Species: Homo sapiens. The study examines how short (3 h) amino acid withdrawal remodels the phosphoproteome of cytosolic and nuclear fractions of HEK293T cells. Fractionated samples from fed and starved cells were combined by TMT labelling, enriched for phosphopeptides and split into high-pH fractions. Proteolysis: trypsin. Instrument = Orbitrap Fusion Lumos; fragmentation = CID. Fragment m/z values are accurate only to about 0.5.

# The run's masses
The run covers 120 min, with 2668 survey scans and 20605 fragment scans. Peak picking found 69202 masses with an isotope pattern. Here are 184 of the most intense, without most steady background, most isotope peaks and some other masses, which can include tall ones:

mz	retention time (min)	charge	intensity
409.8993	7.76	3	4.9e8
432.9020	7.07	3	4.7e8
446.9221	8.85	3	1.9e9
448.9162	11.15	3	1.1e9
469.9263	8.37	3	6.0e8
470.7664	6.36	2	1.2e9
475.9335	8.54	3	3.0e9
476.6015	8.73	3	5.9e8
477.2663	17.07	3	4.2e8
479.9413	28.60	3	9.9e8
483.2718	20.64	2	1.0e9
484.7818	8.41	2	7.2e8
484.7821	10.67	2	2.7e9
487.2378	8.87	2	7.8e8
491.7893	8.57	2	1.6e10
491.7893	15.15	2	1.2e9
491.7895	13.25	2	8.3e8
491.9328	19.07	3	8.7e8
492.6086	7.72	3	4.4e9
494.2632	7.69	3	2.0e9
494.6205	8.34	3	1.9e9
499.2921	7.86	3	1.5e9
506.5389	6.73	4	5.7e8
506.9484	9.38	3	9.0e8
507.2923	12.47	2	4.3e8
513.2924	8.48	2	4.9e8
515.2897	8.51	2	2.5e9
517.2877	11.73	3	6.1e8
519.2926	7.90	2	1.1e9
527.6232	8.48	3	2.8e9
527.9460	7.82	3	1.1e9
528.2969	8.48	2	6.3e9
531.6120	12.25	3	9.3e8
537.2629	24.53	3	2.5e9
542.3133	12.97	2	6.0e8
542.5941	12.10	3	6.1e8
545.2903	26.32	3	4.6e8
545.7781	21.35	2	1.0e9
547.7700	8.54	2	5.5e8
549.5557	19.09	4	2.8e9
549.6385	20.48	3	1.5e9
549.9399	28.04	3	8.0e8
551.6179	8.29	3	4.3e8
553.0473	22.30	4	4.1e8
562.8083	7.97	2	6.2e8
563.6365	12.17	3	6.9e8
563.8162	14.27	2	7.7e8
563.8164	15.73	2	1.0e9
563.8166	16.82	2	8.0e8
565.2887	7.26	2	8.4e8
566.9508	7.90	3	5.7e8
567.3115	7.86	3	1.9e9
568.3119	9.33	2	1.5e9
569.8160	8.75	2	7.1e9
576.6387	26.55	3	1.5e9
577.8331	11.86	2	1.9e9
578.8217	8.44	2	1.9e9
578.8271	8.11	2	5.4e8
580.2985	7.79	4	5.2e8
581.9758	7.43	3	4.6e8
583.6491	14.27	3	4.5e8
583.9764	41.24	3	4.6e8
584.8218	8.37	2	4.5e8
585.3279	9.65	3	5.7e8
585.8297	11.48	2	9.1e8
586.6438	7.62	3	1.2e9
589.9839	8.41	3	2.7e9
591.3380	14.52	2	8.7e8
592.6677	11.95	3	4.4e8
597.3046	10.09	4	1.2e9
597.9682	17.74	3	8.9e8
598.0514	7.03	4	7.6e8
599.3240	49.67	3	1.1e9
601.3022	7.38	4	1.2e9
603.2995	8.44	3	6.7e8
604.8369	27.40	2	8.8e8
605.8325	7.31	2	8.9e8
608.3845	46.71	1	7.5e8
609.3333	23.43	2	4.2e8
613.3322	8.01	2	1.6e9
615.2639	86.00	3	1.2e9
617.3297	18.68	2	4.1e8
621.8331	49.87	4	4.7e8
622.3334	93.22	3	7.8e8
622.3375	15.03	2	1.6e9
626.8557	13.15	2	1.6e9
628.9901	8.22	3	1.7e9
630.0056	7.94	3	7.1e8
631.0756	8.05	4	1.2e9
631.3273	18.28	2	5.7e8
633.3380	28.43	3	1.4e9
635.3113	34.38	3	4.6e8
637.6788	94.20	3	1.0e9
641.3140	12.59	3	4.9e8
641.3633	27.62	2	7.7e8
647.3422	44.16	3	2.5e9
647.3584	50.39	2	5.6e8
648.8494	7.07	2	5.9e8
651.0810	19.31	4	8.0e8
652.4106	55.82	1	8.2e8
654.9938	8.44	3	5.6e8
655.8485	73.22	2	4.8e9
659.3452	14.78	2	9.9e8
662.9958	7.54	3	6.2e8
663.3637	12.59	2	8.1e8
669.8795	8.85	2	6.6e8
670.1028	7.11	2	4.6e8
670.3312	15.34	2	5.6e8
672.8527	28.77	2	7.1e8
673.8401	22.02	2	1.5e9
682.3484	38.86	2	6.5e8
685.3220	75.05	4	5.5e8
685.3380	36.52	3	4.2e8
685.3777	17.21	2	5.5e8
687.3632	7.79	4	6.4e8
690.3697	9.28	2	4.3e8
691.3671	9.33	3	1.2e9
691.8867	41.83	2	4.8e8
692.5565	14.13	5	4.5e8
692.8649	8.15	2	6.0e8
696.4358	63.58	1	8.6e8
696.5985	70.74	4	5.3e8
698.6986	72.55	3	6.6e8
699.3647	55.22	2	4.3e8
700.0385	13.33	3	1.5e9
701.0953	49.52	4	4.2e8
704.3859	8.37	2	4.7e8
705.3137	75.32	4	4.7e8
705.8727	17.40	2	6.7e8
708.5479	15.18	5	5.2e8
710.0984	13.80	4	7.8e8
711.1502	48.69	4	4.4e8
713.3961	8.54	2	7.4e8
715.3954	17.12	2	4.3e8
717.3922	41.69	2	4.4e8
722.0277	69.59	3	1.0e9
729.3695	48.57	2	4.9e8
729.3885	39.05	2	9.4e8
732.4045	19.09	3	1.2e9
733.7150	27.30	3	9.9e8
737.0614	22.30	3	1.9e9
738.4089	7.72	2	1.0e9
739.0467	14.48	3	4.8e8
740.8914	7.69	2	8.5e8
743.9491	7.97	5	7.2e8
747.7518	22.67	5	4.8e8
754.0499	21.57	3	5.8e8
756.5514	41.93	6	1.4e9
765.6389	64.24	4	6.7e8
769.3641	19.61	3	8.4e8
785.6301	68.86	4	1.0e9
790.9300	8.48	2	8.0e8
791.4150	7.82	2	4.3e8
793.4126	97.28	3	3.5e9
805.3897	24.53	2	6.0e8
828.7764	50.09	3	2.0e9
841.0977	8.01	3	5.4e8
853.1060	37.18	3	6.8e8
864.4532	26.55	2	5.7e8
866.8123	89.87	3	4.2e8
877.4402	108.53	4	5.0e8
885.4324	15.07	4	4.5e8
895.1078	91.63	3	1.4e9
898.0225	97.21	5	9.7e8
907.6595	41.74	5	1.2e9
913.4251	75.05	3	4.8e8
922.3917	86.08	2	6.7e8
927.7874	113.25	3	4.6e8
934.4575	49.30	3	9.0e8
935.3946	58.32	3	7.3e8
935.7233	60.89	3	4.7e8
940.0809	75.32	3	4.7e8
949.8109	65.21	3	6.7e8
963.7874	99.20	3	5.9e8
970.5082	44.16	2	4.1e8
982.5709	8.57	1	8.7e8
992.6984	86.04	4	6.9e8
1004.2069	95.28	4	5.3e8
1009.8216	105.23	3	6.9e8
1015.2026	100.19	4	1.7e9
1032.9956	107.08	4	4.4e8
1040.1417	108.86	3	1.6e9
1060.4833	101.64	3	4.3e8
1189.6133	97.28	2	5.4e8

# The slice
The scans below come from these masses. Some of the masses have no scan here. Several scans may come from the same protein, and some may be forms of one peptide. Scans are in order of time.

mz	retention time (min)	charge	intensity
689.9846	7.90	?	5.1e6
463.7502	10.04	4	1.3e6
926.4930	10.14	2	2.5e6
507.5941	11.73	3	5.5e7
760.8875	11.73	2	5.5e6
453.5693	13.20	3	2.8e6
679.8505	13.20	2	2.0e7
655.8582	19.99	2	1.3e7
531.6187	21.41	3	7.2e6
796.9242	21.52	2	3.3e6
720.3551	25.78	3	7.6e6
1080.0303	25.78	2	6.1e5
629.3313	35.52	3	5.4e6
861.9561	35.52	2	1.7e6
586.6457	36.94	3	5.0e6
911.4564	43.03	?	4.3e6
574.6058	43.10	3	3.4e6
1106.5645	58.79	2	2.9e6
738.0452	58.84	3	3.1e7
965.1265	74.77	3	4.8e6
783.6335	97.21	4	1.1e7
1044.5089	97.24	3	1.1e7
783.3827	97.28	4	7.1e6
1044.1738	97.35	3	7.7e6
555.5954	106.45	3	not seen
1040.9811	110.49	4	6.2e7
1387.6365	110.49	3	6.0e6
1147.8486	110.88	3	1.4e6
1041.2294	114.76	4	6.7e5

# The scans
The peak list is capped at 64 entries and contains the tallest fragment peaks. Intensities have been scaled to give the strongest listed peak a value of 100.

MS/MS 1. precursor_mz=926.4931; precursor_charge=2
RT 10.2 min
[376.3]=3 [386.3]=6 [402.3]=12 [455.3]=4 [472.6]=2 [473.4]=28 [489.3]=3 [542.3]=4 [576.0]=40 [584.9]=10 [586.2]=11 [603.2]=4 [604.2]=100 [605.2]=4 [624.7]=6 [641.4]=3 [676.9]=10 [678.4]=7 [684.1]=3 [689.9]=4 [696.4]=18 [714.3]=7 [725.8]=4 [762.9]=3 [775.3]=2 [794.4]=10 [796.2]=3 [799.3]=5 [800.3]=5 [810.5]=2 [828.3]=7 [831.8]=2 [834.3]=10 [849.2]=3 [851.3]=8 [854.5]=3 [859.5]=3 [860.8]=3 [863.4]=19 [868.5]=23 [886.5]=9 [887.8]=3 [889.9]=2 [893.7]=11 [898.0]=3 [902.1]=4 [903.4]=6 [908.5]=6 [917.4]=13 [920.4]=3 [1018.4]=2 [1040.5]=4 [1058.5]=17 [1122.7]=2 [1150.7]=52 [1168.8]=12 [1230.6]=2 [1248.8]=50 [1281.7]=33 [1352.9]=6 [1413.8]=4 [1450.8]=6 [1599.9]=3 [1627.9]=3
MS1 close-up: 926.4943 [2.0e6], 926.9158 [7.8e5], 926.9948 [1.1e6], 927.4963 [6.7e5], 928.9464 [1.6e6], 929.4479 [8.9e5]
Peak labels: 376.3 = y1, 402.3 = b2, 455.3 = y2-H2O, 473.4 = y2, 489.3 = b3, 542.3 = y3-H3PO4, 576.0 = y7-H3PO4^2+, 586.2 = b4-H2O, 604.2 = b4, 605.2 = b4 M+1, 641.4 = b9-H3PO4^2+, 676.9 = y9-H3PO4^2+, 689.9 = b10-H3PO4^2+, 696.4 = y5-H3PO4, 725.8 = y9^2+, 794.4 = y5, 917.4 = p-H2O^2+, 1040.5 = b6-H2O, 1058.5 = b6, 1150.7 = y7-H3PO4, 1248.8 = y7, 1281.7 = b9-H3PO4, 1450.8 = y9
Match: [TMT6plex]-GDSDPK[TMT6plex]PGS[Phospho]PK[TMT6plex] 99%
Source protein: PHD finger protein 20 (PHF20, Q9BVI0)

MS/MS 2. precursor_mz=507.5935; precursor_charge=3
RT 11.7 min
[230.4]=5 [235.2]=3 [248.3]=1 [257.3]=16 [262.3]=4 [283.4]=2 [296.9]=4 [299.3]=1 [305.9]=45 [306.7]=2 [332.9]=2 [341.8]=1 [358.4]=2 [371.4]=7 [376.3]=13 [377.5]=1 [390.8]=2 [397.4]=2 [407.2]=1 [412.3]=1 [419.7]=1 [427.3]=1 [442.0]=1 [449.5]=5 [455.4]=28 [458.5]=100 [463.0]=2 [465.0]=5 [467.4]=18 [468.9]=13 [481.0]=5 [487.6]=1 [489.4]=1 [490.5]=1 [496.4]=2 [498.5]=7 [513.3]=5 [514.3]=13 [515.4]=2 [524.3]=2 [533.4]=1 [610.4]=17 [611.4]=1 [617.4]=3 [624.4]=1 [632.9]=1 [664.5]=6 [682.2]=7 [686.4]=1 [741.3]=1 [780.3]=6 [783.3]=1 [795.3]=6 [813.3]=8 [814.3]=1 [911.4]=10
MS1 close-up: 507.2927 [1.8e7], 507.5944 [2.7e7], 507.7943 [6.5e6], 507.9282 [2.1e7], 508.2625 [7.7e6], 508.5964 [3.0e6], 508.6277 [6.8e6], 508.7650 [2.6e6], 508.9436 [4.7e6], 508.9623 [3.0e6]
Peak labels: 257.3 = y2^2+, 305.9 = y3^2+, 371.4 = y4^2+, 376.3 = y1, 377.5 = y1 M+1, 455.4 = y6^2+, 513.3 = y2, 514.3 = b3-H3PO4, 515.4 = b3-H3PO4 M+1, 524.3 = b8-H3PO4^2+, 610.4 = y3, 780.3 = b5, 813.3 = b6-H3PO4, 814.3 = b6-H3PO4 M+1, 911.4 = b6
Match: [TMT6plex]-QSS[Phospho]PAMPHK[TMT6plex] 60%; or [TMT6plex]-QS[Phospho]SPAMPHK[TMT6plex] 40%
Localization is not certain.
Source protein: TRAF2 and NCK-interacting protein kinase (TNIK, Q9UKE5)

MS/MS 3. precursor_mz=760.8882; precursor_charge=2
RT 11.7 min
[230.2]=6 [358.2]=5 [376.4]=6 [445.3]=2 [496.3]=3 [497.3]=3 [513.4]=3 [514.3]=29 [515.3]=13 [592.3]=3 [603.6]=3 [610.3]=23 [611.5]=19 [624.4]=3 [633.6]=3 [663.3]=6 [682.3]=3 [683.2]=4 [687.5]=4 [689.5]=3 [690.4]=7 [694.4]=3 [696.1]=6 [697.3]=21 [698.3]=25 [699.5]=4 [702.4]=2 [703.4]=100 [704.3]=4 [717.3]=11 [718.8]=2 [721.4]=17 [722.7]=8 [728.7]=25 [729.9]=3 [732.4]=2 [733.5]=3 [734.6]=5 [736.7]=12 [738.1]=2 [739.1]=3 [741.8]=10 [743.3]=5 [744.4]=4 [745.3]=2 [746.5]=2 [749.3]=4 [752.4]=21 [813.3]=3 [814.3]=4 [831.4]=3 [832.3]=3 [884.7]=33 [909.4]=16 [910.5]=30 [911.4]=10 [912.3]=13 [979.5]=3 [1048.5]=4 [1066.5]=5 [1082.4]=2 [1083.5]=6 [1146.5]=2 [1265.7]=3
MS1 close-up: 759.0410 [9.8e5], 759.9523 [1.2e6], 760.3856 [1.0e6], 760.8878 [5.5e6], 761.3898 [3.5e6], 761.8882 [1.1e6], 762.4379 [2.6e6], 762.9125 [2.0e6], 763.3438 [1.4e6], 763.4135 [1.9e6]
Peak labels: 376.4 = y1, 445.3 = b2, 496.3 = y2-NH3, 513.4 = y2, 514.3 = b3-H3PO4, 515.3 = b3-H3PO4 M+1, 592.3 = y3-H2O, 610.3 = y3, 682.3 = b5-H3PO4, 813.3 = b6-H3PO4, 909.4 = y6, 910.5 = b7-H3PO4, 1146.5 = y8-NH3
Match: [TMT6plex]-QSS[Phospho]PAMPHK[TMT6plex] 98%
Source protein: TRAF2 and NCK-interacting protein kinase (TNIK, Q9UKE5)

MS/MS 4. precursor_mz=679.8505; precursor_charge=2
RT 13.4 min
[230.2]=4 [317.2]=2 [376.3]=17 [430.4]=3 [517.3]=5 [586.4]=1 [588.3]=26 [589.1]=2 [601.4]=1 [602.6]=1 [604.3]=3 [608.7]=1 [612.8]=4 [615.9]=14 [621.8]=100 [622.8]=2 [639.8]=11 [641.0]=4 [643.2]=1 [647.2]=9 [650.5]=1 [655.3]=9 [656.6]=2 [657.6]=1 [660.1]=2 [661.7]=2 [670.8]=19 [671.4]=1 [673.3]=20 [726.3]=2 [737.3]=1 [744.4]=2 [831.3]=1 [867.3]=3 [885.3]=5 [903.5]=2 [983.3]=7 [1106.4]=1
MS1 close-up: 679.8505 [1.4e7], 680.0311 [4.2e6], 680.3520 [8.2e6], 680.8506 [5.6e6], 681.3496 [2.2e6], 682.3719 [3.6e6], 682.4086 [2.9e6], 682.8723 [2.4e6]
Peak labels: 317.2 = b1, 376.3 = y1, 430.4 = b2, 517.3 = b3, 588.3 = y3, 589.1 = y3 M+1, 604.3 = b4, 670.8 = p-H2O^2+, 673.3 = b5-H3PO4, 737.3 = y4-H2O, 744.4 = y5-H3PO4, 831.3 = y6-H3PO4, 885.3 = b7-H3PO4, 983.3 = b7
Match: [TMT6plex]-SLSSS[Phospho]PDK[TMT6plex] 99%
Source protein: PHD finger protein 20 (PHF20, Q9BVI0)

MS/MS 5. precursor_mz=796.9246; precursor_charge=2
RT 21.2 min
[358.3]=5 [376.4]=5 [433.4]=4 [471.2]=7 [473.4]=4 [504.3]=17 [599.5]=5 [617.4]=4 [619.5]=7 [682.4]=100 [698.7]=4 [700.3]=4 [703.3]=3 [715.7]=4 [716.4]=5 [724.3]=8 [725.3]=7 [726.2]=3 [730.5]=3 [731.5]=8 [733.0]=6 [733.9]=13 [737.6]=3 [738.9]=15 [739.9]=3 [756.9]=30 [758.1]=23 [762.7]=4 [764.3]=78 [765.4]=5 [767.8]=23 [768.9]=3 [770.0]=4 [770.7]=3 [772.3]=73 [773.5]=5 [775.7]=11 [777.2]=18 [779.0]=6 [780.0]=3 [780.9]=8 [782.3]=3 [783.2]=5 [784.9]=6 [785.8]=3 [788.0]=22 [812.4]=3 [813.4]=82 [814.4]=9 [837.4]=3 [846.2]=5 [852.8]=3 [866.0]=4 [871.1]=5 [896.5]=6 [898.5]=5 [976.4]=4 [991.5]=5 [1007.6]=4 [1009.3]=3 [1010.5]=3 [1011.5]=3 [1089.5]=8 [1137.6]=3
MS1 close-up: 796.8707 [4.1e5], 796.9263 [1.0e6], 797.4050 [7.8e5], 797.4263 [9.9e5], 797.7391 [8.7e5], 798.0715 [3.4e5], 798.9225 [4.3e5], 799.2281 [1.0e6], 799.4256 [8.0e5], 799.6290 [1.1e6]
Peak labels: 376.4 = y1, 433.4 = y2, 471.2 = b2, 504.3 = y3, 599.5 = b3, 619.5 = y4, 682.4 = b4-H3PO4, 716.4 = y5, 788.0 = p-H2O^2+, 813.4 = y6, 814.4 = y6 M+1, 896.5 = y7-H3PO4, 976.4 = y7-H2O, 991.5 = b7-H3PO4, 1089.5 = b7, 1137.6 = y9-H3PO4
Match: [TMT6plex]-QIQT[Phospho]PPDAGK[TMT6plex] 99%
Source protein: Transcription initiation factor TFIID subunit 3 (TAF3, Q5VWG9)

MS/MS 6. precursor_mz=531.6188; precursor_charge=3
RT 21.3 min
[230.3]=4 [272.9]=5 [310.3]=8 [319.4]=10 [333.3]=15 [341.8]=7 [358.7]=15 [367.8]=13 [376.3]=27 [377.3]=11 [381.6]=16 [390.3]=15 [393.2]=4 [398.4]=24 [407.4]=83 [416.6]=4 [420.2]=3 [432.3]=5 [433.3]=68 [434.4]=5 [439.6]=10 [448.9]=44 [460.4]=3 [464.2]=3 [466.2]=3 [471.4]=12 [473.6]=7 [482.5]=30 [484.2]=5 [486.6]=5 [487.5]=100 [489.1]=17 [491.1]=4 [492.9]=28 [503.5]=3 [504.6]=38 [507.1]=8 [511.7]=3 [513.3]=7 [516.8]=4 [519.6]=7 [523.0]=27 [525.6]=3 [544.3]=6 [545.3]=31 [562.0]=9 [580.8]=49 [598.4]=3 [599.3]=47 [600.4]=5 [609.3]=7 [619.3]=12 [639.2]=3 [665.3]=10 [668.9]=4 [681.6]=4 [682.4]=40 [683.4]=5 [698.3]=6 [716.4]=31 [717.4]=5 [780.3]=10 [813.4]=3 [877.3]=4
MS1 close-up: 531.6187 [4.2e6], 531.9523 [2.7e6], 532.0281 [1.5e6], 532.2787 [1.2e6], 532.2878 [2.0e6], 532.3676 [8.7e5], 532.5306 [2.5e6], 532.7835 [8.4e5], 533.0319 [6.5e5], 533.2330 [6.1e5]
Same neutral mass as scan 5, at another charge and at about the same time. Shared peaks include that scan's b2, b3, y1, y2, y3, y4, y5 and y6.
Peak labels: 310.3 = y4^2+, 358.7 = y5^2+, 376.3 = y1, 390.3 = b5-H3PO4^2+, 398.4 = y6-H2O^2+, 407.4 = y6^2+, 433.3 = y2, 434.4 = y2 M+1, 439.6 = b5^2+, 448.9 = y7-H3PO4^2+, 471.4 = b2, 487.5 = b6^2+, 504.6 = y3, 545.3 = b7^2+, 562.0 = y8^2+, 580.8 = b8^2+, 599.3 = b3, 619.3 = y4, 682.4 = b4-H3PO4, 683.4 = b4-H3PO4 M+1, 716.4 = y5, 717.4 = y5 M+1, 780.3 = b4, 813.4 = y6, 877.3 = b5
Match: [TMT6plex]-QIQT[Phospho]PPDAGK[TMT6plex] 99%
Source protein: Transcription initiation factor TFIID subunit 3 (TAF3, Q5VWG9)

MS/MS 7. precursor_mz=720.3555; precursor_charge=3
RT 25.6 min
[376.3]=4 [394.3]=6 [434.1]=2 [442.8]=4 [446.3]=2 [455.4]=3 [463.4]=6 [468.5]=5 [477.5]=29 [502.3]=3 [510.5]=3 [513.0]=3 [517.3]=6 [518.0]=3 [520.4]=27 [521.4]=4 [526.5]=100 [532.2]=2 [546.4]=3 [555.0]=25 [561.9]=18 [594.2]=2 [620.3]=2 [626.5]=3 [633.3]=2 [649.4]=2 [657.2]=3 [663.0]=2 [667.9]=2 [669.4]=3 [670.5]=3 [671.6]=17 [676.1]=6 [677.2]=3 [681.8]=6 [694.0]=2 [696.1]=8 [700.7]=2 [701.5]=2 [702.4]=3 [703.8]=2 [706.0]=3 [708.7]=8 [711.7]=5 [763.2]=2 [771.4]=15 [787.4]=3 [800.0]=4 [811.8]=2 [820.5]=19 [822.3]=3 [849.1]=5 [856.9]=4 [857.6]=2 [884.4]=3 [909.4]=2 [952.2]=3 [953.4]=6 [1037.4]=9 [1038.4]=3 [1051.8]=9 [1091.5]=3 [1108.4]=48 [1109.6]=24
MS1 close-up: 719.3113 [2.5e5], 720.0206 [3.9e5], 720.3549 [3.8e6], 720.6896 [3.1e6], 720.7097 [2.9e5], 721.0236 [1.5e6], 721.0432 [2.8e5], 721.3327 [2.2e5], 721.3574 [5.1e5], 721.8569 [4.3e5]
Peak labels: 376.3 = y1, 463.4 = y2, 477.5 = y8-H3PO4^2+, 502.3 = y3-H2O, 513.0 = y9-H3PO4^2+, 520.4 = y3, 521.4 = y3 M+1, 526.5 = y8^2+, 555.0 = b8^2+, 561.9 = y9^2+, 633.3 = y4, 669.4 = y11^2+, 771.4 = b13-H3PO4^2+, 787.4 = y6, 800.0 = b14-H3PO4^2+, 820.5 = b13^2+, 909.4 = b6, 1037.4 = b7, 1038.4 = b7 M+1, 1051.8 = y8, 1108.4 = b8
Match: [TMT6plex]-NSYNNSQAPS[Phospho]PGLGSK[TMT6plex] 99%
Source protein: AF4/FMR2 family member 4 (AFF4, Q9UHB7)

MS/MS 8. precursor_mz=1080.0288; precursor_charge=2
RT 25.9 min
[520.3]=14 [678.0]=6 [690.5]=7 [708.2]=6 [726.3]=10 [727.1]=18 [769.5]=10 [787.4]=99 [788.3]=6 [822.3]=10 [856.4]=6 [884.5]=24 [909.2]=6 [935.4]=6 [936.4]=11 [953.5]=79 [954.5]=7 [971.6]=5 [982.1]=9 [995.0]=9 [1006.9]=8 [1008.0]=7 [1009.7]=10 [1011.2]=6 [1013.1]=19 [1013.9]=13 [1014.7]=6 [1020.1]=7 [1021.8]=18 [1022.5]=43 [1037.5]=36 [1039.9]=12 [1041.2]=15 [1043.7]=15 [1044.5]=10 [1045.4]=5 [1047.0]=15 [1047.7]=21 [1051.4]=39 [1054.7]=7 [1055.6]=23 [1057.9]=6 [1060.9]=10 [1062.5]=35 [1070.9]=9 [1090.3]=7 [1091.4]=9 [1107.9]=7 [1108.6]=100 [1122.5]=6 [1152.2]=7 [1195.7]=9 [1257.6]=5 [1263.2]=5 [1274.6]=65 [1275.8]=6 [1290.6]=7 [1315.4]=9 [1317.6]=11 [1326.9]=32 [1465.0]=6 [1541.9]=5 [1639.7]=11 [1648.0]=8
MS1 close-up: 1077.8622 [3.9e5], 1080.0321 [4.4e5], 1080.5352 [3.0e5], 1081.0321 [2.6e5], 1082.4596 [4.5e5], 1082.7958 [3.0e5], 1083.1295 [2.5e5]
The same neutral mass as scan 7, at another charge and at about the same time. Recurring here: that scan's b7, b8, y3, y6 and y8.
Peak labels: 520.3 = y3, 690.5 = y5, 726.3 = y12^2+, 769.5 = y6-H2O, 787.4 = y6, 788.3 = y6 M+1, 822.3 = b5, 856.4 = y7-H3PO4, 936.4 = y7-H2O, 953.5 = y8-H3PO4, 1037.5 = b7, 1051.4 = y8, 1070.9 = p-H2O^2+, 1091.4 = b8-NH3, 1108.6 = b8, 1122.5 = y9, 1274.6 = b10-H3PO4, 1275.8 = b10-H3PO4 M+1, 1541.9 = b13-H3PO4, 1639.7 = b13
Match: [TMT6plex]-NSYNNSQAPS[Phospho]PGLGSK[TMT6plex] 99%
Source protein: AF4/FMR2 family member 4 (AFF4, Q9UHB7)

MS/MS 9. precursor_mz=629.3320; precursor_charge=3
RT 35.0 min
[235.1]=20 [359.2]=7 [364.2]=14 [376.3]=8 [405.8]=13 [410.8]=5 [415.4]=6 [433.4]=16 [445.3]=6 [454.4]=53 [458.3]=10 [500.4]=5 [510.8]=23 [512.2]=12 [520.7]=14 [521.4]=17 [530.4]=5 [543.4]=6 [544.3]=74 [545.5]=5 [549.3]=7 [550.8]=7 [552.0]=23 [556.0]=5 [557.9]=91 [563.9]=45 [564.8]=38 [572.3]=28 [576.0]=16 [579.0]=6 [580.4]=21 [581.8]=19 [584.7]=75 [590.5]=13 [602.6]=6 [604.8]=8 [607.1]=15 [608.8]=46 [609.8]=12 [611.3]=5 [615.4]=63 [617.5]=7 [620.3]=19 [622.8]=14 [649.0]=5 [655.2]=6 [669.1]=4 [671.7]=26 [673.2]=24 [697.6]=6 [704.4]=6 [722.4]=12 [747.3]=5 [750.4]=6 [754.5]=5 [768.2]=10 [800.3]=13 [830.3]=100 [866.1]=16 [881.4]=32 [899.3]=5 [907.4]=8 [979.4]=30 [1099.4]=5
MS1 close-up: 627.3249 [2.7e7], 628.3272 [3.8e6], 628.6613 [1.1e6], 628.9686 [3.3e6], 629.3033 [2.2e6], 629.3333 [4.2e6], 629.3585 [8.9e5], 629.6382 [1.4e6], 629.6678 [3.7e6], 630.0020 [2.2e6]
Peak labels: 359.2 = y1-NH3, 376.3 = y1, 405.8 = y5^2+, 445.3 = y6-H2O^2+, 454.4 = y6^2+, 510.8 = y7^2+, 544.3 = y3, 545.5 = y3 M+1, 572.3 = b4-H3PO4, 607.1 = b9^2+, 608.8 = y9^2+, 622.8 = b10-H3PO4^2+, 655.2 = y4-H2O, 673.2 = y4, 768.2 = b6-H3PO4, 866.1 = b6, 881.4 = b7-H3PO4, 907.4 = y6, 979.4 = b7
Match: [TMT6plex]-SEGS[Phospho]PVLPHEPAK[TMT6plex] 85%; or [TMT6plex]-S[Phospho]EGSPVLPHEPAK[TMT6plex] 10%
Localization is not certain.
Source protein: TRAF2 and NCK-interacting protein kinase (TNIK, Q9UKE5)

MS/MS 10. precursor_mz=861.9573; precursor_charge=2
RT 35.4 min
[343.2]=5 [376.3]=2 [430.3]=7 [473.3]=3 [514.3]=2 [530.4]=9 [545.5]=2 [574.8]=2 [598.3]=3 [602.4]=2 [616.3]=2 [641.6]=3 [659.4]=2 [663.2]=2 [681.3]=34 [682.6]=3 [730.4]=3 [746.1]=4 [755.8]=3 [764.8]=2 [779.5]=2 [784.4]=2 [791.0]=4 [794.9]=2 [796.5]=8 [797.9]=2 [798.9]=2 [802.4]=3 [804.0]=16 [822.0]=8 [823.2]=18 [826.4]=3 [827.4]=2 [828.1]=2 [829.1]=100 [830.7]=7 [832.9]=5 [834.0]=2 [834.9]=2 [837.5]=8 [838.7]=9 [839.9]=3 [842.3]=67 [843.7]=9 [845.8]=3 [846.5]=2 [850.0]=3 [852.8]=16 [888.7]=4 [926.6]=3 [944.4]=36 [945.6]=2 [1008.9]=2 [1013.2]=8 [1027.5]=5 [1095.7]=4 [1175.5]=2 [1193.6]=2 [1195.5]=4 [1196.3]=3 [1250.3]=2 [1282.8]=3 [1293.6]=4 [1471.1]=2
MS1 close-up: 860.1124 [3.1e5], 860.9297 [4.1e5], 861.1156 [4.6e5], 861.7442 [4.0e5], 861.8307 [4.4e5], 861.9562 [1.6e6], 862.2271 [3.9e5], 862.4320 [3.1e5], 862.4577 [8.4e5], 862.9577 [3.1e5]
Peak labels: 343.2 = b1, 376.3 = y1, 430.3 = b2, 473.3 = y2, 530.4 = y3, 598.3 = b4, 659.4 = y4, 681.3 = b5-H3PO4, 852.8 = p-H2O^2+, 926.6 = y7-H2O, 944.4 = y7, 945.6 = y7 M+1, 1027.5 = y8-H3PO4, 1095.7 = b9-H3PO4, 1175.5 = b9-H2O, 1193.6 = b9, 1293.6 = y10
Match: [TMT6plex]-LSPAT[Phospho]PTSEGPK[TMT6plex] 95%
Source protein: Zinc finger protein 687 (ZNF687, Q8N1G0)

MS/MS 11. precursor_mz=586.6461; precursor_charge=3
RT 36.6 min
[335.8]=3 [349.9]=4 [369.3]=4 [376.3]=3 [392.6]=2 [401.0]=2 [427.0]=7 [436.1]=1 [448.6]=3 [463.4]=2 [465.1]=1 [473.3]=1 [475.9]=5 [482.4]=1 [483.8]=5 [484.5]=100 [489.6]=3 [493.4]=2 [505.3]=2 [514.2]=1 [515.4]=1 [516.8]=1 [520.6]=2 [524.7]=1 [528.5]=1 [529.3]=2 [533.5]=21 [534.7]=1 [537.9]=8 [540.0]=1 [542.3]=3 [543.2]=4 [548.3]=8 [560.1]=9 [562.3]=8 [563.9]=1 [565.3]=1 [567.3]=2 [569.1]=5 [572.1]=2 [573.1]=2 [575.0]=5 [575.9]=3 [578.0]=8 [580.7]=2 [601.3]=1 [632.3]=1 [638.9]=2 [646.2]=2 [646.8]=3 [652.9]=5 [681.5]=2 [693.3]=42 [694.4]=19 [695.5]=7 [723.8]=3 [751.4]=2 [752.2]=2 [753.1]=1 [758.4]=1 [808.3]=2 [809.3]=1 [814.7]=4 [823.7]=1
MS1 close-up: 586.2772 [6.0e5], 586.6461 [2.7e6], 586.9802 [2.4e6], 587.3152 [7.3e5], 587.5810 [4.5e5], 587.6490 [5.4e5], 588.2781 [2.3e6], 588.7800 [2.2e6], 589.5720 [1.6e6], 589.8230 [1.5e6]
Peak labels: 369.3 = y3, 427.0 = b6-H3PO4^2+, 475.9 = b6^2+, 484.5 = b7-H3PO4^2+, 533.5 = b7^2+, 693.3 = y6, 694.4 = y6 M+1
Match: [TMT6plex]-VANRIS[Phospho]DPNLPPR 99%
Source protein: TRAF2 and NCK-interacting protein kinase (TNIK, Q9UKE5)

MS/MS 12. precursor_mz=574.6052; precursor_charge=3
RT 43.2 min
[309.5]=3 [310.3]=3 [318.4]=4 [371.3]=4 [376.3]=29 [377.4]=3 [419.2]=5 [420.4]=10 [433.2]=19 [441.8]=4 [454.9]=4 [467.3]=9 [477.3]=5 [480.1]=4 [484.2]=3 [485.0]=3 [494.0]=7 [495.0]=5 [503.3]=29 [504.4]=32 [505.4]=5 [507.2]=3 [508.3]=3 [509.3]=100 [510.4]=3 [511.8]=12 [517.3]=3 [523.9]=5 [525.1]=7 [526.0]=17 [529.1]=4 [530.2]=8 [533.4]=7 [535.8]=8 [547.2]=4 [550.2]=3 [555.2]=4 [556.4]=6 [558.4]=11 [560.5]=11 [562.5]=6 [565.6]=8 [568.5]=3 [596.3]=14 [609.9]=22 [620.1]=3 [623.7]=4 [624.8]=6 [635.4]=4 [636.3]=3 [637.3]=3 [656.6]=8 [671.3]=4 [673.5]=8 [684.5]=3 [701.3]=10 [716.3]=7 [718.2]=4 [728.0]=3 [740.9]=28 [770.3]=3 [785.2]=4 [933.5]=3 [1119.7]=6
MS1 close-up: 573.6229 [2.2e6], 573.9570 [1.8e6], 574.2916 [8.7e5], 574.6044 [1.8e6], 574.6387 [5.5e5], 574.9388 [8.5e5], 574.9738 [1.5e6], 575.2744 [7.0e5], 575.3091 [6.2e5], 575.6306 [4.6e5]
Peak labels: 376.3 = y1, 377.4 = y1 M+1, 420.4 = y6^2+, 433.2 = y2, 441.8 = b6-H3PO4^2+, 477.3 = b7-H3PO4^2+, 504.4 = y3, 505.4 = y3 M+1, 526.0 = b7^2+, 530.2 = b2, 596.3 = b9-H3PO4^2+, 609.9 = b8^2+, 624.8 = b10-H3PO4^2+, 671.3 = y4, 673.5 = b10^2+, 716.3 = b4
Match: [TMT6plex]-WNSVS[Phospho]PAS[Phospho]AGK[TMT6plex] 98%
Source protein: Protein LYRIC (MTDH, Q86UE4)

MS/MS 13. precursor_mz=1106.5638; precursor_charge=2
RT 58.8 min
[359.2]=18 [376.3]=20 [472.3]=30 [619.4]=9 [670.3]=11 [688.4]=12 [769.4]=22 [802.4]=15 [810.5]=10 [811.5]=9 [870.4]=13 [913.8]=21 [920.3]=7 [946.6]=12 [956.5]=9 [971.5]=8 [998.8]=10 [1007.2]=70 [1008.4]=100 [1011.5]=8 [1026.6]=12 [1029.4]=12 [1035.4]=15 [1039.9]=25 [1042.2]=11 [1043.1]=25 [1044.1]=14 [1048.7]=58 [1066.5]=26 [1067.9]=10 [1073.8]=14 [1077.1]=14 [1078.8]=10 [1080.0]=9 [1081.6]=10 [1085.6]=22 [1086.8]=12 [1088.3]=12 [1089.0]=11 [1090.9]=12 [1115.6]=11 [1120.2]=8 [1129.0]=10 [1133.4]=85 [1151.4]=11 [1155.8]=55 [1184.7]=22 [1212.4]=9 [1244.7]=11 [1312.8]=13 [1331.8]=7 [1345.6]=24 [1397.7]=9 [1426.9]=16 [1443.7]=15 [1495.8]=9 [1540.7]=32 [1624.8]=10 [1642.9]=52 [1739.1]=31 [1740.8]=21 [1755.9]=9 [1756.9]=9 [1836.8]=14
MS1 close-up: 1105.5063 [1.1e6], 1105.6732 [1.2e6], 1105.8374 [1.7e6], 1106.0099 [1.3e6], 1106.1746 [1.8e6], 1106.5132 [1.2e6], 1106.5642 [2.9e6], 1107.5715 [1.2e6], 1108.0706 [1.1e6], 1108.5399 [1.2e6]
Peak labels: 359.2 = b1, 376.3 = y1, 472.3 = b2, 619.4 = y3, 670.3 = b4, 688.4 = y4-H3PO4, 769.4 = b5 or y4-NH3, 802.4 = y5-H3PO4, 971.5 = b7, 1011.5 = y6-NH3, 1085.6 = b8, 1086.8 = b8 M+1, 1184.7 = b9, 1244.7 = y9-H3PO4, 1312.8 = b10, 1443.7 = y10, 1495.8 = b12-H3PO4, 1642.9 = y13-H3PO4, 1740.8 = y13, 1836.8 = b14
Match: [TMT6plex]-ELPTVTTNVQNS[Phospho]QDK[TMT6plex] 99%
Source protein: RAD51-associated protein 1 (RAD51AP1, Q96B01)

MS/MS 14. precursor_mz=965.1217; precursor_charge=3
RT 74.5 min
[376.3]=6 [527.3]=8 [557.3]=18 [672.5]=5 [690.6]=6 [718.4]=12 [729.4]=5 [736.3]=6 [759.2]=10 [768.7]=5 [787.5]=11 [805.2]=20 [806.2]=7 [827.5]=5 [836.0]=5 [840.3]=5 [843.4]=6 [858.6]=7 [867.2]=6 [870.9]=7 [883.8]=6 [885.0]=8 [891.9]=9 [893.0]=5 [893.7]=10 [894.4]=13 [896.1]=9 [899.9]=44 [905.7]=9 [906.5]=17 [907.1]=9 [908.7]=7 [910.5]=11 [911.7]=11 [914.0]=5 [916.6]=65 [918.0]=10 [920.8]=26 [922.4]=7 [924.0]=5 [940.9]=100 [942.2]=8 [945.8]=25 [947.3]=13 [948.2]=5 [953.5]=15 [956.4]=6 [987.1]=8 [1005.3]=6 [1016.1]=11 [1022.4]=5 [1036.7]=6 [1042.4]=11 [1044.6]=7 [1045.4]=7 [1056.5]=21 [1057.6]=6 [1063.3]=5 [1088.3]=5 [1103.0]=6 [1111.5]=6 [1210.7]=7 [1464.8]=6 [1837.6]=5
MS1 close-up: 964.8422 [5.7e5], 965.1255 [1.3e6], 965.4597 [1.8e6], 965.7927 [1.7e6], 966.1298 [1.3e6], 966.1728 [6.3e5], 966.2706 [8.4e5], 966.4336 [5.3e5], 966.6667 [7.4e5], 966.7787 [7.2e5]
Peak labels: 527.3 = b7^2+, 557.3 = y5, 718.4 = b4, 759.2 = y7, 787.5 = b5-H3PO4, 910.5 = b16-H2O^2+, 920.8 = y19^2+, 956.4 = y20^2+, 1005.3 = y21^2+, 1042.4 = b8-H3PO4, 1056.5 = y10, 1057.6 = y10 M+1, 1111.5 = b20^2+, 1464.8 = b12
Match: [TMT6plex]-M[Oxidation]EVLS[Phospho]PASPGGLSDGNPSLSDPSTPR 40%; or [TMT6plex]-M[Oxidation]EVLSPAS[Phospho]PGGLSDGNPSLSDPSTPR 40%; or [TMT6plex]-M[Oxidation]EVLSPASPGGLS[Phospho]DGNPSLSDPSTPR 5%
Localization is not certain.
Source protein: Myb/SANT-like DNA-binding domain-containing protein 2 (MSANTD2, Q6P1R3)

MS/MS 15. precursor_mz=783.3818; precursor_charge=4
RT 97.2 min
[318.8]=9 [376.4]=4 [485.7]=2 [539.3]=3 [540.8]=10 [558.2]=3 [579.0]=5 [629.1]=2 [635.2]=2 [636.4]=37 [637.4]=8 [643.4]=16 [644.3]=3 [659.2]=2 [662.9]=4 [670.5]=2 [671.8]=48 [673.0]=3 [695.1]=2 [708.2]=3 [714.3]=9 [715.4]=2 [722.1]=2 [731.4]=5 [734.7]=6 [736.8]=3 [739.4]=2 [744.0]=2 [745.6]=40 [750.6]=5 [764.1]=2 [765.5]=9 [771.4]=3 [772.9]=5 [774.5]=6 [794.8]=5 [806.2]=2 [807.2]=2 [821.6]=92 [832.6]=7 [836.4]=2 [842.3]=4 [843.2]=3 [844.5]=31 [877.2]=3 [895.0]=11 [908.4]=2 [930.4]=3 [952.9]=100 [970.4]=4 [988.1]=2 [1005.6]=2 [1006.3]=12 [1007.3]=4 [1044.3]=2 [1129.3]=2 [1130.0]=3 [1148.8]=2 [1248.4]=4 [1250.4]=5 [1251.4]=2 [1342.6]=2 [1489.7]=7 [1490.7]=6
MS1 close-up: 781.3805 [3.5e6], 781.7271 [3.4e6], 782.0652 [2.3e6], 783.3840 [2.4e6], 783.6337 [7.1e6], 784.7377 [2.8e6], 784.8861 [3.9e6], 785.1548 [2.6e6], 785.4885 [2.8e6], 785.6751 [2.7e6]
Peak labels: 318.8 = y3^2+, 376.4 = y1, 539.3 = y2, 636.4 = y3, 637.4 = y3 M+1, 671.8 = b10^2+, 714.3 = b4, 715.4 = b4 M+1, 745.6 = b11^2+, 765.5 = y4, 821.6 = y12^2+, 836.4 = y5, 895.0 = y13^2+, 930.4 = y14^2+, 970.4 = b6, 988.1 = y15^2+, 1489.7 = b11, 1490.7 = b11 M+1
Match: [TMT6plex]-NQEIQQGEDAFPPSS[Phospho]PLFAEPYK[TMT6plex] 75%; or [TMT6plex]-NQEIQQGEDAFPPS[Phospho]SPLFAEPYK[TMT6plex] 20%
Localization is not certain.
Source protein: AF4/FMR2 family member 4 (AFF4, Q9UHB7)

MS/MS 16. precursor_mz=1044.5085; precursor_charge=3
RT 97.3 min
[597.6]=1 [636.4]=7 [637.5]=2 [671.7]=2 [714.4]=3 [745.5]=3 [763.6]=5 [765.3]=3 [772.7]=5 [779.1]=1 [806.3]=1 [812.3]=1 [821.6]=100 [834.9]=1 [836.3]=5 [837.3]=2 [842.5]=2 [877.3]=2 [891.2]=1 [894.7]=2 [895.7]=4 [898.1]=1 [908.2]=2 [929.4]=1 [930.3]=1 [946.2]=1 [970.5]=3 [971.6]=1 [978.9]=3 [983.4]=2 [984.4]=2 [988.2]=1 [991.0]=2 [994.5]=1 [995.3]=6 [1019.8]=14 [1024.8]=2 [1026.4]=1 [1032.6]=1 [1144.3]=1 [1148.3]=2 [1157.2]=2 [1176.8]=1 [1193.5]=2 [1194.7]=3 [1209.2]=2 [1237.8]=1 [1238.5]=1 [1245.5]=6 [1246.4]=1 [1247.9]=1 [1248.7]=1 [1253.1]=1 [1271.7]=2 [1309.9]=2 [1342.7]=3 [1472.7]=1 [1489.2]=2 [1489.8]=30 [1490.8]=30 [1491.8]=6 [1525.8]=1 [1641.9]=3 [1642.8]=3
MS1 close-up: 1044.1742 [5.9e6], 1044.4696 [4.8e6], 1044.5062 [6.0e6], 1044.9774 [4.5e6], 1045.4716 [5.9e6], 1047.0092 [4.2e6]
Peak labels: 636.4 = y3, 637.5 = y3 M+1, 714.4 = b4, 745.5 = b11^2+, 821.6 = y12^2+, 970.5 = b6, 971.6 = b6 M+1, 1489.8 = b11, 1490.8 = b11 M+1, 1641.9 = y12, 1642.8 = y12 M+1
Match: [TMT6plex]-NQEIQQGEDAFPPSS[Phospho]PLFAEPYK[TMT6plex] with an M+1 precursor 80%; or [TMT6plex]-NQEIQQGEDAFPPS[Phospho]SPLFAEPYK[TMT6plex] with an M+1 precursor 20%
Localization is not certain.
Source protein: AF4/FMR2 family member 4 (AFF4, Q9UHB7)

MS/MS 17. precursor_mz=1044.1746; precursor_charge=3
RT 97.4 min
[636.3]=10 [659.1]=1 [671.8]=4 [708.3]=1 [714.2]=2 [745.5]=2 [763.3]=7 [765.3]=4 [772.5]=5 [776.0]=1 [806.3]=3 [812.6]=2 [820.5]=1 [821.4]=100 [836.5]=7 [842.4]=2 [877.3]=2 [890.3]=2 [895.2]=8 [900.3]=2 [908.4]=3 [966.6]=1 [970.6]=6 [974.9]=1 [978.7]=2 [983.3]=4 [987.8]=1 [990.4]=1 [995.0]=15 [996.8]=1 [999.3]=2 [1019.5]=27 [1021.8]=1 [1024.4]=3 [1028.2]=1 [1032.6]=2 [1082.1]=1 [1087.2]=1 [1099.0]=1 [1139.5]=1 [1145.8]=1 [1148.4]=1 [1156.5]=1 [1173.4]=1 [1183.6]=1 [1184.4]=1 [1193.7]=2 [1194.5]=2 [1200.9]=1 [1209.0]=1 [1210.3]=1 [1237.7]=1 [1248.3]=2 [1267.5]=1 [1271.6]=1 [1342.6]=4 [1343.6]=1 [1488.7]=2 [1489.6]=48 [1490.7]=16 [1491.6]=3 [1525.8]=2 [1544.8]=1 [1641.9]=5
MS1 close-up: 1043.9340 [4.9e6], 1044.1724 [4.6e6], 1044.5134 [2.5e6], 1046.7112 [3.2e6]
Peak labels: 636.3 = y3, 765.3 = y4, 772.5 = y12-H3PO4^2+, 821.4 = y12^2+, 836.5 = y5, 842.4 = b5, 895.2 = y13^2+, 970.6 = b6, 1489.6 = b11, 1490.7 = b11 M+1, 1641.9 = y12
Match: [TMT6plex]-NQEIQQGEDAFPPSS[Phospho]PLFAEPYK[TMT6plex] 85%; or [TMT6plex]-NQEIQQGEDAFPPS[Phospho]SPLFAEPYK[TMT6plex] 15%
Localization is not certain.
Source protein: AF4/FMR2 family member 4 (AFF4, Q9UHB7)

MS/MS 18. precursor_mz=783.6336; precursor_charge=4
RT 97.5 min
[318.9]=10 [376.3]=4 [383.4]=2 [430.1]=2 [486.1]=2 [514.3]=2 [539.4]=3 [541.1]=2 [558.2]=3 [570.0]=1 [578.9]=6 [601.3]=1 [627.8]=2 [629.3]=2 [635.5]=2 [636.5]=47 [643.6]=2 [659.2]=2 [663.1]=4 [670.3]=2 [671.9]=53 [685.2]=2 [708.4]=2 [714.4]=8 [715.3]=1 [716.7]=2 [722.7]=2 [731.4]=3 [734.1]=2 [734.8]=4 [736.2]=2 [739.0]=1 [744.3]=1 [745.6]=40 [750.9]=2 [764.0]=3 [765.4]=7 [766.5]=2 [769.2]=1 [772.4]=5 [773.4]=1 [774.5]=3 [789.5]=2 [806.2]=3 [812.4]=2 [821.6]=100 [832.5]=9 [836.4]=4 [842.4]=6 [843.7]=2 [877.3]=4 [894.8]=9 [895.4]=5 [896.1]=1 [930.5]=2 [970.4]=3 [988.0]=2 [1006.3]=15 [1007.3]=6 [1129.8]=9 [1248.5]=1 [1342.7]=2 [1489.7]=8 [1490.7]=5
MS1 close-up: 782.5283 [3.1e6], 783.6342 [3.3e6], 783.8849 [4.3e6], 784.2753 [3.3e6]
Peak labels: 318.9 = y3^2+, 376.3 = y1, 539.4 = y2, 636.5 = y3, 671.9 = b10^2+, 714.4 = b4, 715.3 = b4 M+1, 745.6 = b11^2+, 764.0 = y11-H2O^2+, 765.4 = y4, 766.5 = y4 M+1, 772.4 = y12-H3PO4^2+, 821.6 = y12^2+, 836.4 = y5, 894.8 = y13^2+, 930.5 = y14^2+, 970.4 = b6, 988.0 = y15^2+, 1489.7 = b11, 1490.7 = b11 M+1
Match: [TMT6plex]-NQEIQQGEDAFPPSS[Phospho]PLFAEPYK[TMT6plex] with an M+1 precursor 75%; or [TMT6plex]-NQEIQQGEDAFPPS[Phospho]SPLFAEPYK[TMT6plex] with an M+1 precursor 20%
Localization is not certain.
Source protein: AF4/FMR2 family member 4 (AFF4, Q9UHB7)

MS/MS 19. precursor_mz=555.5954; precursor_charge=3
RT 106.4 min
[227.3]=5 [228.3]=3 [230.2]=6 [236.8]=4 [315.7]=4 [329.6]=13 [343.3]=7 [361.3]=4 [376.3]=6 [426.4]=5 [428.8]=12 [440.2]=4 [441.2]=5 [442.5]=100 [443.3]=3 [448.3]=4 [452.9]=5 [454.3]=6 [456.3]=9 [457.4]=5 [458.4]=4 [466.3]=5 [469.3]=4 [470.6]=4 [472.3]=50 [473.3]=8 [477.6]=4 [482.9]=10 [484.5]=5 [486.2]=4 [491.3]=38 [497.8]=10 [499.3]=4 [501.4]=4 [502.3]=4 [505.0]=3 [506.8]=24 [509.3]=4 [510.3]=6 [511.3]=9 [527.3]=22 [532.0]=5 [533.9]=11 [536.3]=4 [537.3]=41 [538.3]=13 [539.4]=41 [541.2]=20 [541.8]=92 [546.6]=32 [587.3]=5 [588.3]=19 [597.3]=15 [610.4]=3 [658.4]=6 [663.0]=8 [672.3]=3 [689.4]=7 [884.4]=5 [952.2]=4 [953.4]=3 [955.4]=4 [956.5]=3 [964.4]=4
Peak labels: 441.2 = b4-H3PO4, 448.3 = b8-H3PO4^2+, 454.3 = y4-H2O, 472.3 = y4, 473.3 = y4 M+1, 506.8 = y9-NH3^2+ or y9-H2O^2+, 539.4 = b4, 541.2 = b9^2+, 588.3 = b10-H2O^2+, 597.3 = b10^2+ or b11-H3PO4^2+, 663.0 = y12^2+, 672.3 = y6
Match: [Acetyl]-MS[Phospho]PTPPLFSLPEAR 70%; or [Acetyl]-MSPTPPLFS[Phospho]LPEAR 10%; or [Acetyl]-MSPT[Phospho]PPLFSLPEAR 5%
Localization is not certain.
Source protein: THO complex subunit 1 (THOC1, Q96FV9)

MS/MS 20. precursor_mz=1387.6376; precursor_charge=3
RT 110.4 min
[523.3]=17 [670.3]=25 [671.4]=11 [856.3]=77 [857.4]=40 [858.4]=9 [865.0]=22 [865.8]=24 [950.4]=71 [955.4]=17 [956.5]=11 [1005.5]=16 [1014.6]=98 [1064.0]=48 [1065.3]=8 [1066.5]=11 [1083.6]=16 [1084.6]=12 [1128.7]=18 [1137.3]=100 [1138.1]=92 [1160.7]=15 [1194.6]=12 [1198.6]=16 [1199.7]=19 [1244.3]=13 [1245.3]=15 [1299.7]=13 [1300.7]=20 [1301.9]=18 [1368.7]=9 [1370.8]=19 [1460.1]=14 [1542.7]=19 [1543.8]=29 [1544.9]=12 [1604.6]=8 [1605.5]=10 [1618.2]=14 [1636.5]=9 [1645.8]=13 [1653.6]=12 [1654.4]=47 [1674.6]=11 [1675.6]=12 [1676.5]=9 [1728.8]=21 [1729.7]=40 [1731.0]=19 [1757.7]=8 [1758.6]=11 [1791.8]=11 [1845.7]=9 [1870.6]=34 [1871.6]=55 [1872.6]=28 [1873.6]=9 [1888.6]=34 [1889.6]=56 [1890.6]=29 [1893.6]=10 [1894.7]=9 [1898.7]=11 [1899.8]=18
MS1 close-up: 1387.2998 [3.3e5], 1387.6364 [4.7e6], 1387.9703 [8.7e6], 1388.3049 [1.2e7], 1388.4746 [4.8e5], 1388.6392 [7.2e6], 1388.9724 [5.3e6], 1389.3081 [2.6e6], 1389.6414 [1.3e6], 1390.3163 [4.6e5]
Peak labels: 523.3 = y2, 670.3 = y3, 671.4 = y3 M+1, 856.3 = y5, 857.4 = y5 M+1, 865.0 = y14^2+, 950.4 = y16^2+, 955.4 = y6, 956.5 = y6 M+1, 1064.0 = y18^2+, 1066.5 = y7-NH3, 1083.6 = y7, 1084.6 = y7 M+1, 1137.3 = y19^2+, 1160.7 = b19^2+, 1198.6 = y8, 1244.3 = b9, 1299.7 = y9, 1542.7 = y12, 1604.6 = b29-H3PO4^2+, 1674.6 = b13, 1675.6 = b13 M+1, 1728.8 = y14, 1758.6 = b14-NH3, 1870.6 = b15-H2O, 1871.6 = b15-NH3, 1872.6 = b15-NH3 M+1, 1888.6 = b15, 1893.6 = b33^2+, 1898.7 = y16
Match: [TMT6plex]-TDADS[Phospho]ESDNSDNNTIFVQGLGEGVSTDQVGEFFK[TMT6plex] 40%; or [TMT6plex]-TDADSES[Phospho]DNSDNNTIFVQGLGEGVSTDQVGEFFK[TMT6plex] 25%; or [TMT6plex]-TDADSESDNS[Phospho]DNNTIFVQGLGEGVSTDQVGEFFK[TMT6plex] 15%; or [TMT6plex]-T[Phospho]DADSESDNSDNNTIFVQGLGEGVSTDQVGEFFK[TMT6plex] 5%
Localization is not certain.
Source protein: TATA-binding protein-associated factor 2N (TAF15, Q92804)

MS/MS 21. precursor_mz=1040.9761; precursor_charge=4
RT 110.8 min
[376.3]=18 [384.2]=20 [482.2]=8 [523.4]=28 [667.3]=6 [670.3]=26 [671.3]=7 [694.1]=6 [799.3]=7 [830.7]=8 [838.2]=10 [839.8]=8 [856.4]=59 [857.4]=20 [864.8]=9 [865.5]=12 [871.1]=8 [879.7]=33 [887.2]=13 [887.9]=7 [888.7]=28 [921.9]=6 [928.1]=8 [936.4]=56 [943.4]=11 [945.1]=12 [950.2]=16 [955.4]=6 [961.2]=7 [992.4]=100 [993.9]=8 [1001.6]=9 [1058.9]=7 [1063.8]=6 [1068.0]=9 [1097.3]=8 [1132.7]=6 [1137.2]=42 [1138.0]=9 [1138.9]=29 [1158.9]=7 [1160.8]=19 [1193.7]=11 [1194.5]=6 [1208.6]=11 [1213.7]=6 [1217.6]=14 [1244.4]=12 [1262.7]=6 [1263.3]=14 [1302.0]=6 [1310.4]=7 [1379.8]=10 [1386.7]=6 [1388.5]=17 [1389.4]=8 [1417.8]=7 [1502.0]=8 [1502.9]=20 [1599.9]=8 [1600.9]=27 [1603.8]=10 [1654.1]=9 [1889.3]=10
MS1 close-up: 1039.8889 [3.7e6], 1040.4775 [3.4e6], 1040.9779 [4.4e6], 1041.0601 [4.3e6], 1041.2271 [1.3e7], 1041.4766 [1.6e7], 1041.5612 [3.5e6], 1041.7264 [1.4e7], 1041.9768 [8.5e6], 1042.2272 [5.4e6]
Peak labels: 376.3 = y1, 523.4 = y2, 670.3 = y3, 671.3 = y3 M+1, 799.3 = b5, 856.4 = y5, 857.4 = y5 M+1, 921.9 = y15^2+, 950.2 = y16^2+, 1058.9 = b17-H2O^2+, 1063.8 = y18^2+, 1068.0 = b17^2+, 1137.2 = y19^2+, 1160.8 = b19^2+, 1193.7 = y20^2+, 1244.4 = b9, 1386.7 = y10, 1388.5 = b24^2+, 1603.8 = b28^2+
Match: [TMT6plex]-TDADS[Phospho]ESDNSDNNTIFVQGLGEGVSTDQVGEFFK[TMT6plex] 40%; or [TMT6plex]-TDADSES[Phospho]DNSDNNTIFVQGLGEGVSTDQVGEFFK[TMT6plex] 20%; or [TMT6plex]-T[Phospho]DADSESDNSDNNTIFVQGLGEGVSTDQVGEFFK[TMT6plex] 10%; or [TMT6plex]-TDADSESDNS[Phospho]DNNTIFVQGLGEGVSTDQVGEFFK[TMT6plex] 10%
Localization is not certain.
Source protein: TATA-binding protein-associated factor 2N (TAF15, Q92804)

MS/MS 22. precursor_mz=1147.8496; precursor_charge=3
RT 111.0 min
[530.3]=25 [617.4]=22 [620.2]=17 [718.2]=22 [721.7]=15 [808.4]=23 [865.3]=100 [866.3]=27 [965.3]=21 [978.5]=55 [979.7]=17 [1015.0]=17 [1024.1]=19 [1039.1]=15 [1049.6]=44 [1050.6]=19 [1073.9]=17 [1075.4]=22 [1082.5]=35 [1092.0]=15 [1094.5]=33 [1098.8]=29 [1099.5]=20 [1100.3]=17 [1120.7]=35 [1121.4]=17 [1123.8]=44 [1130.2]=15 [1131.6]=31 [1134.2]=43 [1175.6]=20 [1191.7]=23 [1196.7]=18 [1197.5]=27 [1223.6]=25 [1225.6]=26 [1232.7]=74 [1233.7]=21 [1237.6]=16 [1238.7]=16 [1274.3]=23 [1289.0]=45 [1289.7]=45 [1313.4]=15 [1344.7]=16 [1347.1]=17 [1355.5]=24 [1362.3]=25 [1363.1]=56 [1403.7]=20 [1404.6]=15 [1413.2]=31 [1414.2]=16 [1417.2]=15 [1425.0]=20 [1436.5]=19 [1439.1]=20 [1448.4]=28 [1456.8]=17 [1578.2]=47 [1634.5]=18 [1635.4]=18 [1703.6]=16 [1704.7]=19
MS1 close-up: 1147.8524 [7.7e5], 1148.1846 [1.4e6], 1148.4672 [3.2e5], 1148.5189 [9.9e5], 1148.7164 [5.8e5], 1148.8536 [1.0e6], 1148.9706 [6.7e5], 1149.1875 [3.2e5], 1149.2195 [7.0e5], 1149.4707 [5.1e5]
Peak labels: 530.3 = y4, 617.4 = y5, 620.2 = b3, 865.3 = y7, 866.3 = y7 M+1, 965.3 = b14-H2O^2+, 978.5 = y8, 979.7 = y8 M+1, 1039.1 = b15^2+, 1049.6 = y9, 1050.6 = y9 M+1, 1082.5 = b16^2+, 1120.7 = y10, 1191.7 = y11, 1197.5 = b19^2+, 1223.6 = b20-H2O^2+, 1232.7 = b20^2+, 1289.0 = b21^2+, 1313.4 = b9-NH3 or b22-H3PO4^2+, 1413.2 = b23^2+, 1456.8 = b24^2+, 1578.2 = b26^2+, 1634.5 = b27^2+, 1703.6 = b12, 1704.7 = b12 M+1
Match: [TMT6plex]-VYQTS[Phospho]PTDEDEEDEESSAAALFTSELLR 45%; or [TMT6plex]-VYQTSPT[Phospho]DEDEEDEESSAAALFTSELLR 20%; or [TMT6plex]-VYQTSPTDEDEEDEES[Phospho]SAAALFTSELLR 15%
Localization is not certain.
Source protein: TRAF2 and NCK-interacting protein kinase (TNIK, Q9UKE5), if the peptide is right

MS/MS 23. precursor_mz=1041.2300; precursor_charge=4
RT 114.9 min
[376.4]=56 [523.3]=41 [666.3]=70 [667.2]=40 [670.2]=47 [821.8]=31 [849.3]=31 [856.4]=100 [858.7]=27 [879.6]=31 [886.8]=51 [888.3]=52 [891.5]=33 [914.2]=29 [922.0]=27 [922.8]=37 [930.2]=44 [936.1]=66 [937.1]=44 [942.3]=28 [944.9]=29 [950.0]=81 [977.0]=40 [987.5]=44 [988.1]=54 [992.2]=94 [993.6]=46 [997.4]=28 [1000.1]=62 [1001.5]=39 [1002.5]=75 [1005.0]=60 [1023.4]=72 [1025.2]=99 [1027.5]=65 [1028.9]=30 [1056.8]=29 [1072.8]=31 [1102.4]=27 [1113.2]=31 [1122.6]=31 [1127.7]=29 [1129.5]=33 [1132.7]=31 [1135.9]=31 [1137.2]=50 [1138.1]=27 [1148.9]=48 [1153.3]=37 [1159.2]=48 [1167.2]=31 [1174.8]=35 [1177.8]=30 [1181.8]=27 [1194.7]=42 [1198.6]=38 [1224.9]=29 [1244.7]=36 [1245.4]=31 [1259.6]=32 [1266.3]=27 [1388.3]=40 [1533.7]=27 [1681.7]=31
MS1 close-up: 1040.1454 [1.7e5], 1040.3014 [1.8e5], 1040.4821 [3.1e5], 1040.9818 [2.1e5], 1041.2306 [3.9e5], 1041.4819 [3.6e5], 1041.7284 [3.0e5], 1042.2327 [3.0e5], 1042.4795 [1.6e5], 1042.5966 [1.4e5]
Peak labels: 376.4 = y1, 523.3 = y2, 670.2 = y3, 856.4 = y5, 944.9 = b15^2+, 997.4 = b7-H2O, 1102.4 = a8, 1137.2 = y19^2+, 1198.6 = y8, 1388.3 = b24^2+, 1681.7 = y29^2+ or b30^2+
Match: [TMT6plex]-TDADS[Phospho]ESDNSDNNTIFVQGLGEGVSTDQVGEFFK[TMT6plex] with an M+1 precursor 30%; or [TMT6plex]-TDADSES[Phospho]DNSDNNTIFVQGLGEGVSTDQVGEFFK[TMT6plex] with an M+1 precursor 30%; or [TMT6plex]-TDADSESDNS[Phospho]DNNTIFVQGLGEGVSTDQVGEFFK[TMT6plex] with an M+1 precursor 15%; or [TMT6plex]-T[Phospho]DADSESDNSDNNTIFVQGLGEGVSTDQVGEFFK[TMT6plex] with an M+1 precursor 10%
Localization is not certain.
Source protein: TATA-binding protein-associated factor 2N (TAF15, Q92804)

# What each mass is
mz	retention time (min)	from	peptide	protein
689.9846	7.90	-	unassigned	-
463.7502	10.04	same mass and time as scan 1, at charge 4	[TMT6plex]-GDSDPK[TMT6plex]PGS[Phospho]PK[TMT6plex]	PHF20
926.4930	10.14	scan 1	[TMT6plex]-GDSDPK[TMT6plex]PGS[Phospho]PK[TMT6plex]	PHF20
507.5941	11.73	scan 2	[TMT6plex]-QSS[Phospho]PAMPHK[TMT6plex] (site uncertain)	TNIK
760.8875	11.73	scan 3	[TMT6plex]-QSS[Phospho]PAMPHK[TMT6plex]	TNIK
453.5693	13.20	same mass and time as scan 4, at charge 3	[TMT6plex]-SLSSS[Phospho]PDK[TMT6plex]	PHF20
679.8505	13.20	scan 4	[TMT6plex]-SLSSS[Phospho]PDK[TMT6plex]	PHF20
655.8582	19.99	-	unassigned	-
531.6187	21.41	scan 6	[TMT6plex]-QIQT[Phospho]PPDAGK[TMT6plex]	TAF3
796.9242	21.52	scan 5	[TMT6plex]-QIQT[Phospho]PPDAGK[TMT6plex]	TAF3
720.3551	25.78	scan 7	[TMT6plex]-NSYNNSQAPS[Phospho]PGLGSK[TMT6plex]	AFF4
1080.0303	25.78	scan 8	[TMT6plex]-NSYNNSQAPS[Phospho]PGLGSK[TMT6plex]	AFF4
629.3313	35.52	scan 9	[TMT6plex]-SEGS[Phospho]PVLPHEPAK[TMT6plex] (site uncertain)	TNIK
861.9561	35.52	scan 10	[TMT6plex]-LSPAT[Phospho]PTSEGPK[TMT6plex]	ZNF687
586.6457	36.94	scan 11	[TMT6plex]-VANRIS[Phospho]DPNLPPR	TNIK
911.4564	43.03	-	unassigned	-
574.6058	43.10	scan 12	[TMT6plex]-WNSVS[Phospho]PAS[Phospho]AGK[TMT6plex]	MTDH
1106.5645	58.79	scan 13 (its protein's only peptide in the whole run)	[TMT6plex]-ELPTVTTNVQNS[Phospho]QDK[TMT6plex]	RAD51AP1 (rests on one peptide)
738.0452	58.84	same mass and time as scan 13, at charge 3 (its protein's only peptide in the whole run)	[TMT6plex]-ELPTVTTNVQNS[Phospho]QDK[TMT6plex]	RAD51AP1 (rests on one peptide)
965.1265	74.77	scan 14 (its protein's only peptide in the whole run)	[TMT6plex]-M[Oxidation]EVLS[Phospho]PASPGGLSDGNPSLSDPSTPR (site uncertain)	MSANTD2 (rests on one peptide)
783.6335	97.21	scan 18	[TMT6plex]-NQEIQQGEDAFPPSS[Phospho]PLFAEPYK[TMT6plex] with an M+1 precursor (site uncertain)	AFF4
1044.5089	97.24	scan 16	[TMT6plex]-NQEIQQGEDAFPPSS[Phospho]PLFAEPYK[TMT6plex] with an M+1 precursor (site uncertain)	AFF4
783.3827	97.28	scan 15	[TMT6plex]-NQEIQQGEDAFPPSS[Phospho]PLFAEPYK[TMT6plex] (site uncertain)	AFF4
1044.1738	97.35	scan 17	[TMT6plex]-NQEIQQGEDAFPPSS[Phospho]PLFAEPYK[TMT6plex] (site uncertain)	AFF4
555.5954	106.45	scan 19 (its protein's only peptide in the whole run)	[Acetyl]-MS[Phospho]PTPPLFSLPEAR (site uncertain)	THOC1 (rests on one peptide)
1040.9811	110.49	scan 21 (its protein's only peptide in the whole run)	[TMT6plex]-TDADS[Phospho]ESDNSDNNTIFVQGLGEGVSTDQVGEFFK[TMT6plex] (site uncertain)	TAF15 (rests on one peptide)
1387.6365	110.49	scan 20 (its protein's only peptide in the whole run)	[TMT6plex]-TDADS[Phospho]ESDNSDNNTIFVQGLGEGVSTDQVGEFFK[TMT6plex] (site uncertain)	TAF15 (rests on one peptide)
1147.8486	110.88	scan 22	[TMT6plex]-VYQTS[Phospho]PTDEDEEDEESSAAALFTSELLR (only a guess)	TNIK, if the peptide is right
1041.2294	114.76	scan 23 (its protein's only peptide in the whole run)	[TMT6plex]-TDADS[Phospho]ESDNSDNNTIFVQGLGEGVSTDQVGEFFK[TMT6plex] with an M+1 precursor (site uncertain)	TAF15 (rests on one peptide)

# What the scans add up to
- Scans 1 and 4: 2 peptides of PHD finger protein 20 (PHF20, Q9BVI0). These scans cover residues 155-162 and 894-904 of its 1012 residues.
- Scans 2, 3, 9 and 11: 3 peptides of TRAF2 and NCK-interacting protein kinase (TNIK, Q9UKE5). These scans cover residues 546-567 and 766-778 of its 1360 residues. Scan 22 may belong here too.
- Scans 7, 8, 15, 16, 17 and 18: 2 peptides of AF4/FMR2 family member 4 (AFF4, Q9UHB7). These scans cover residues 18-40 and 1034-1049 of its 1163 residues.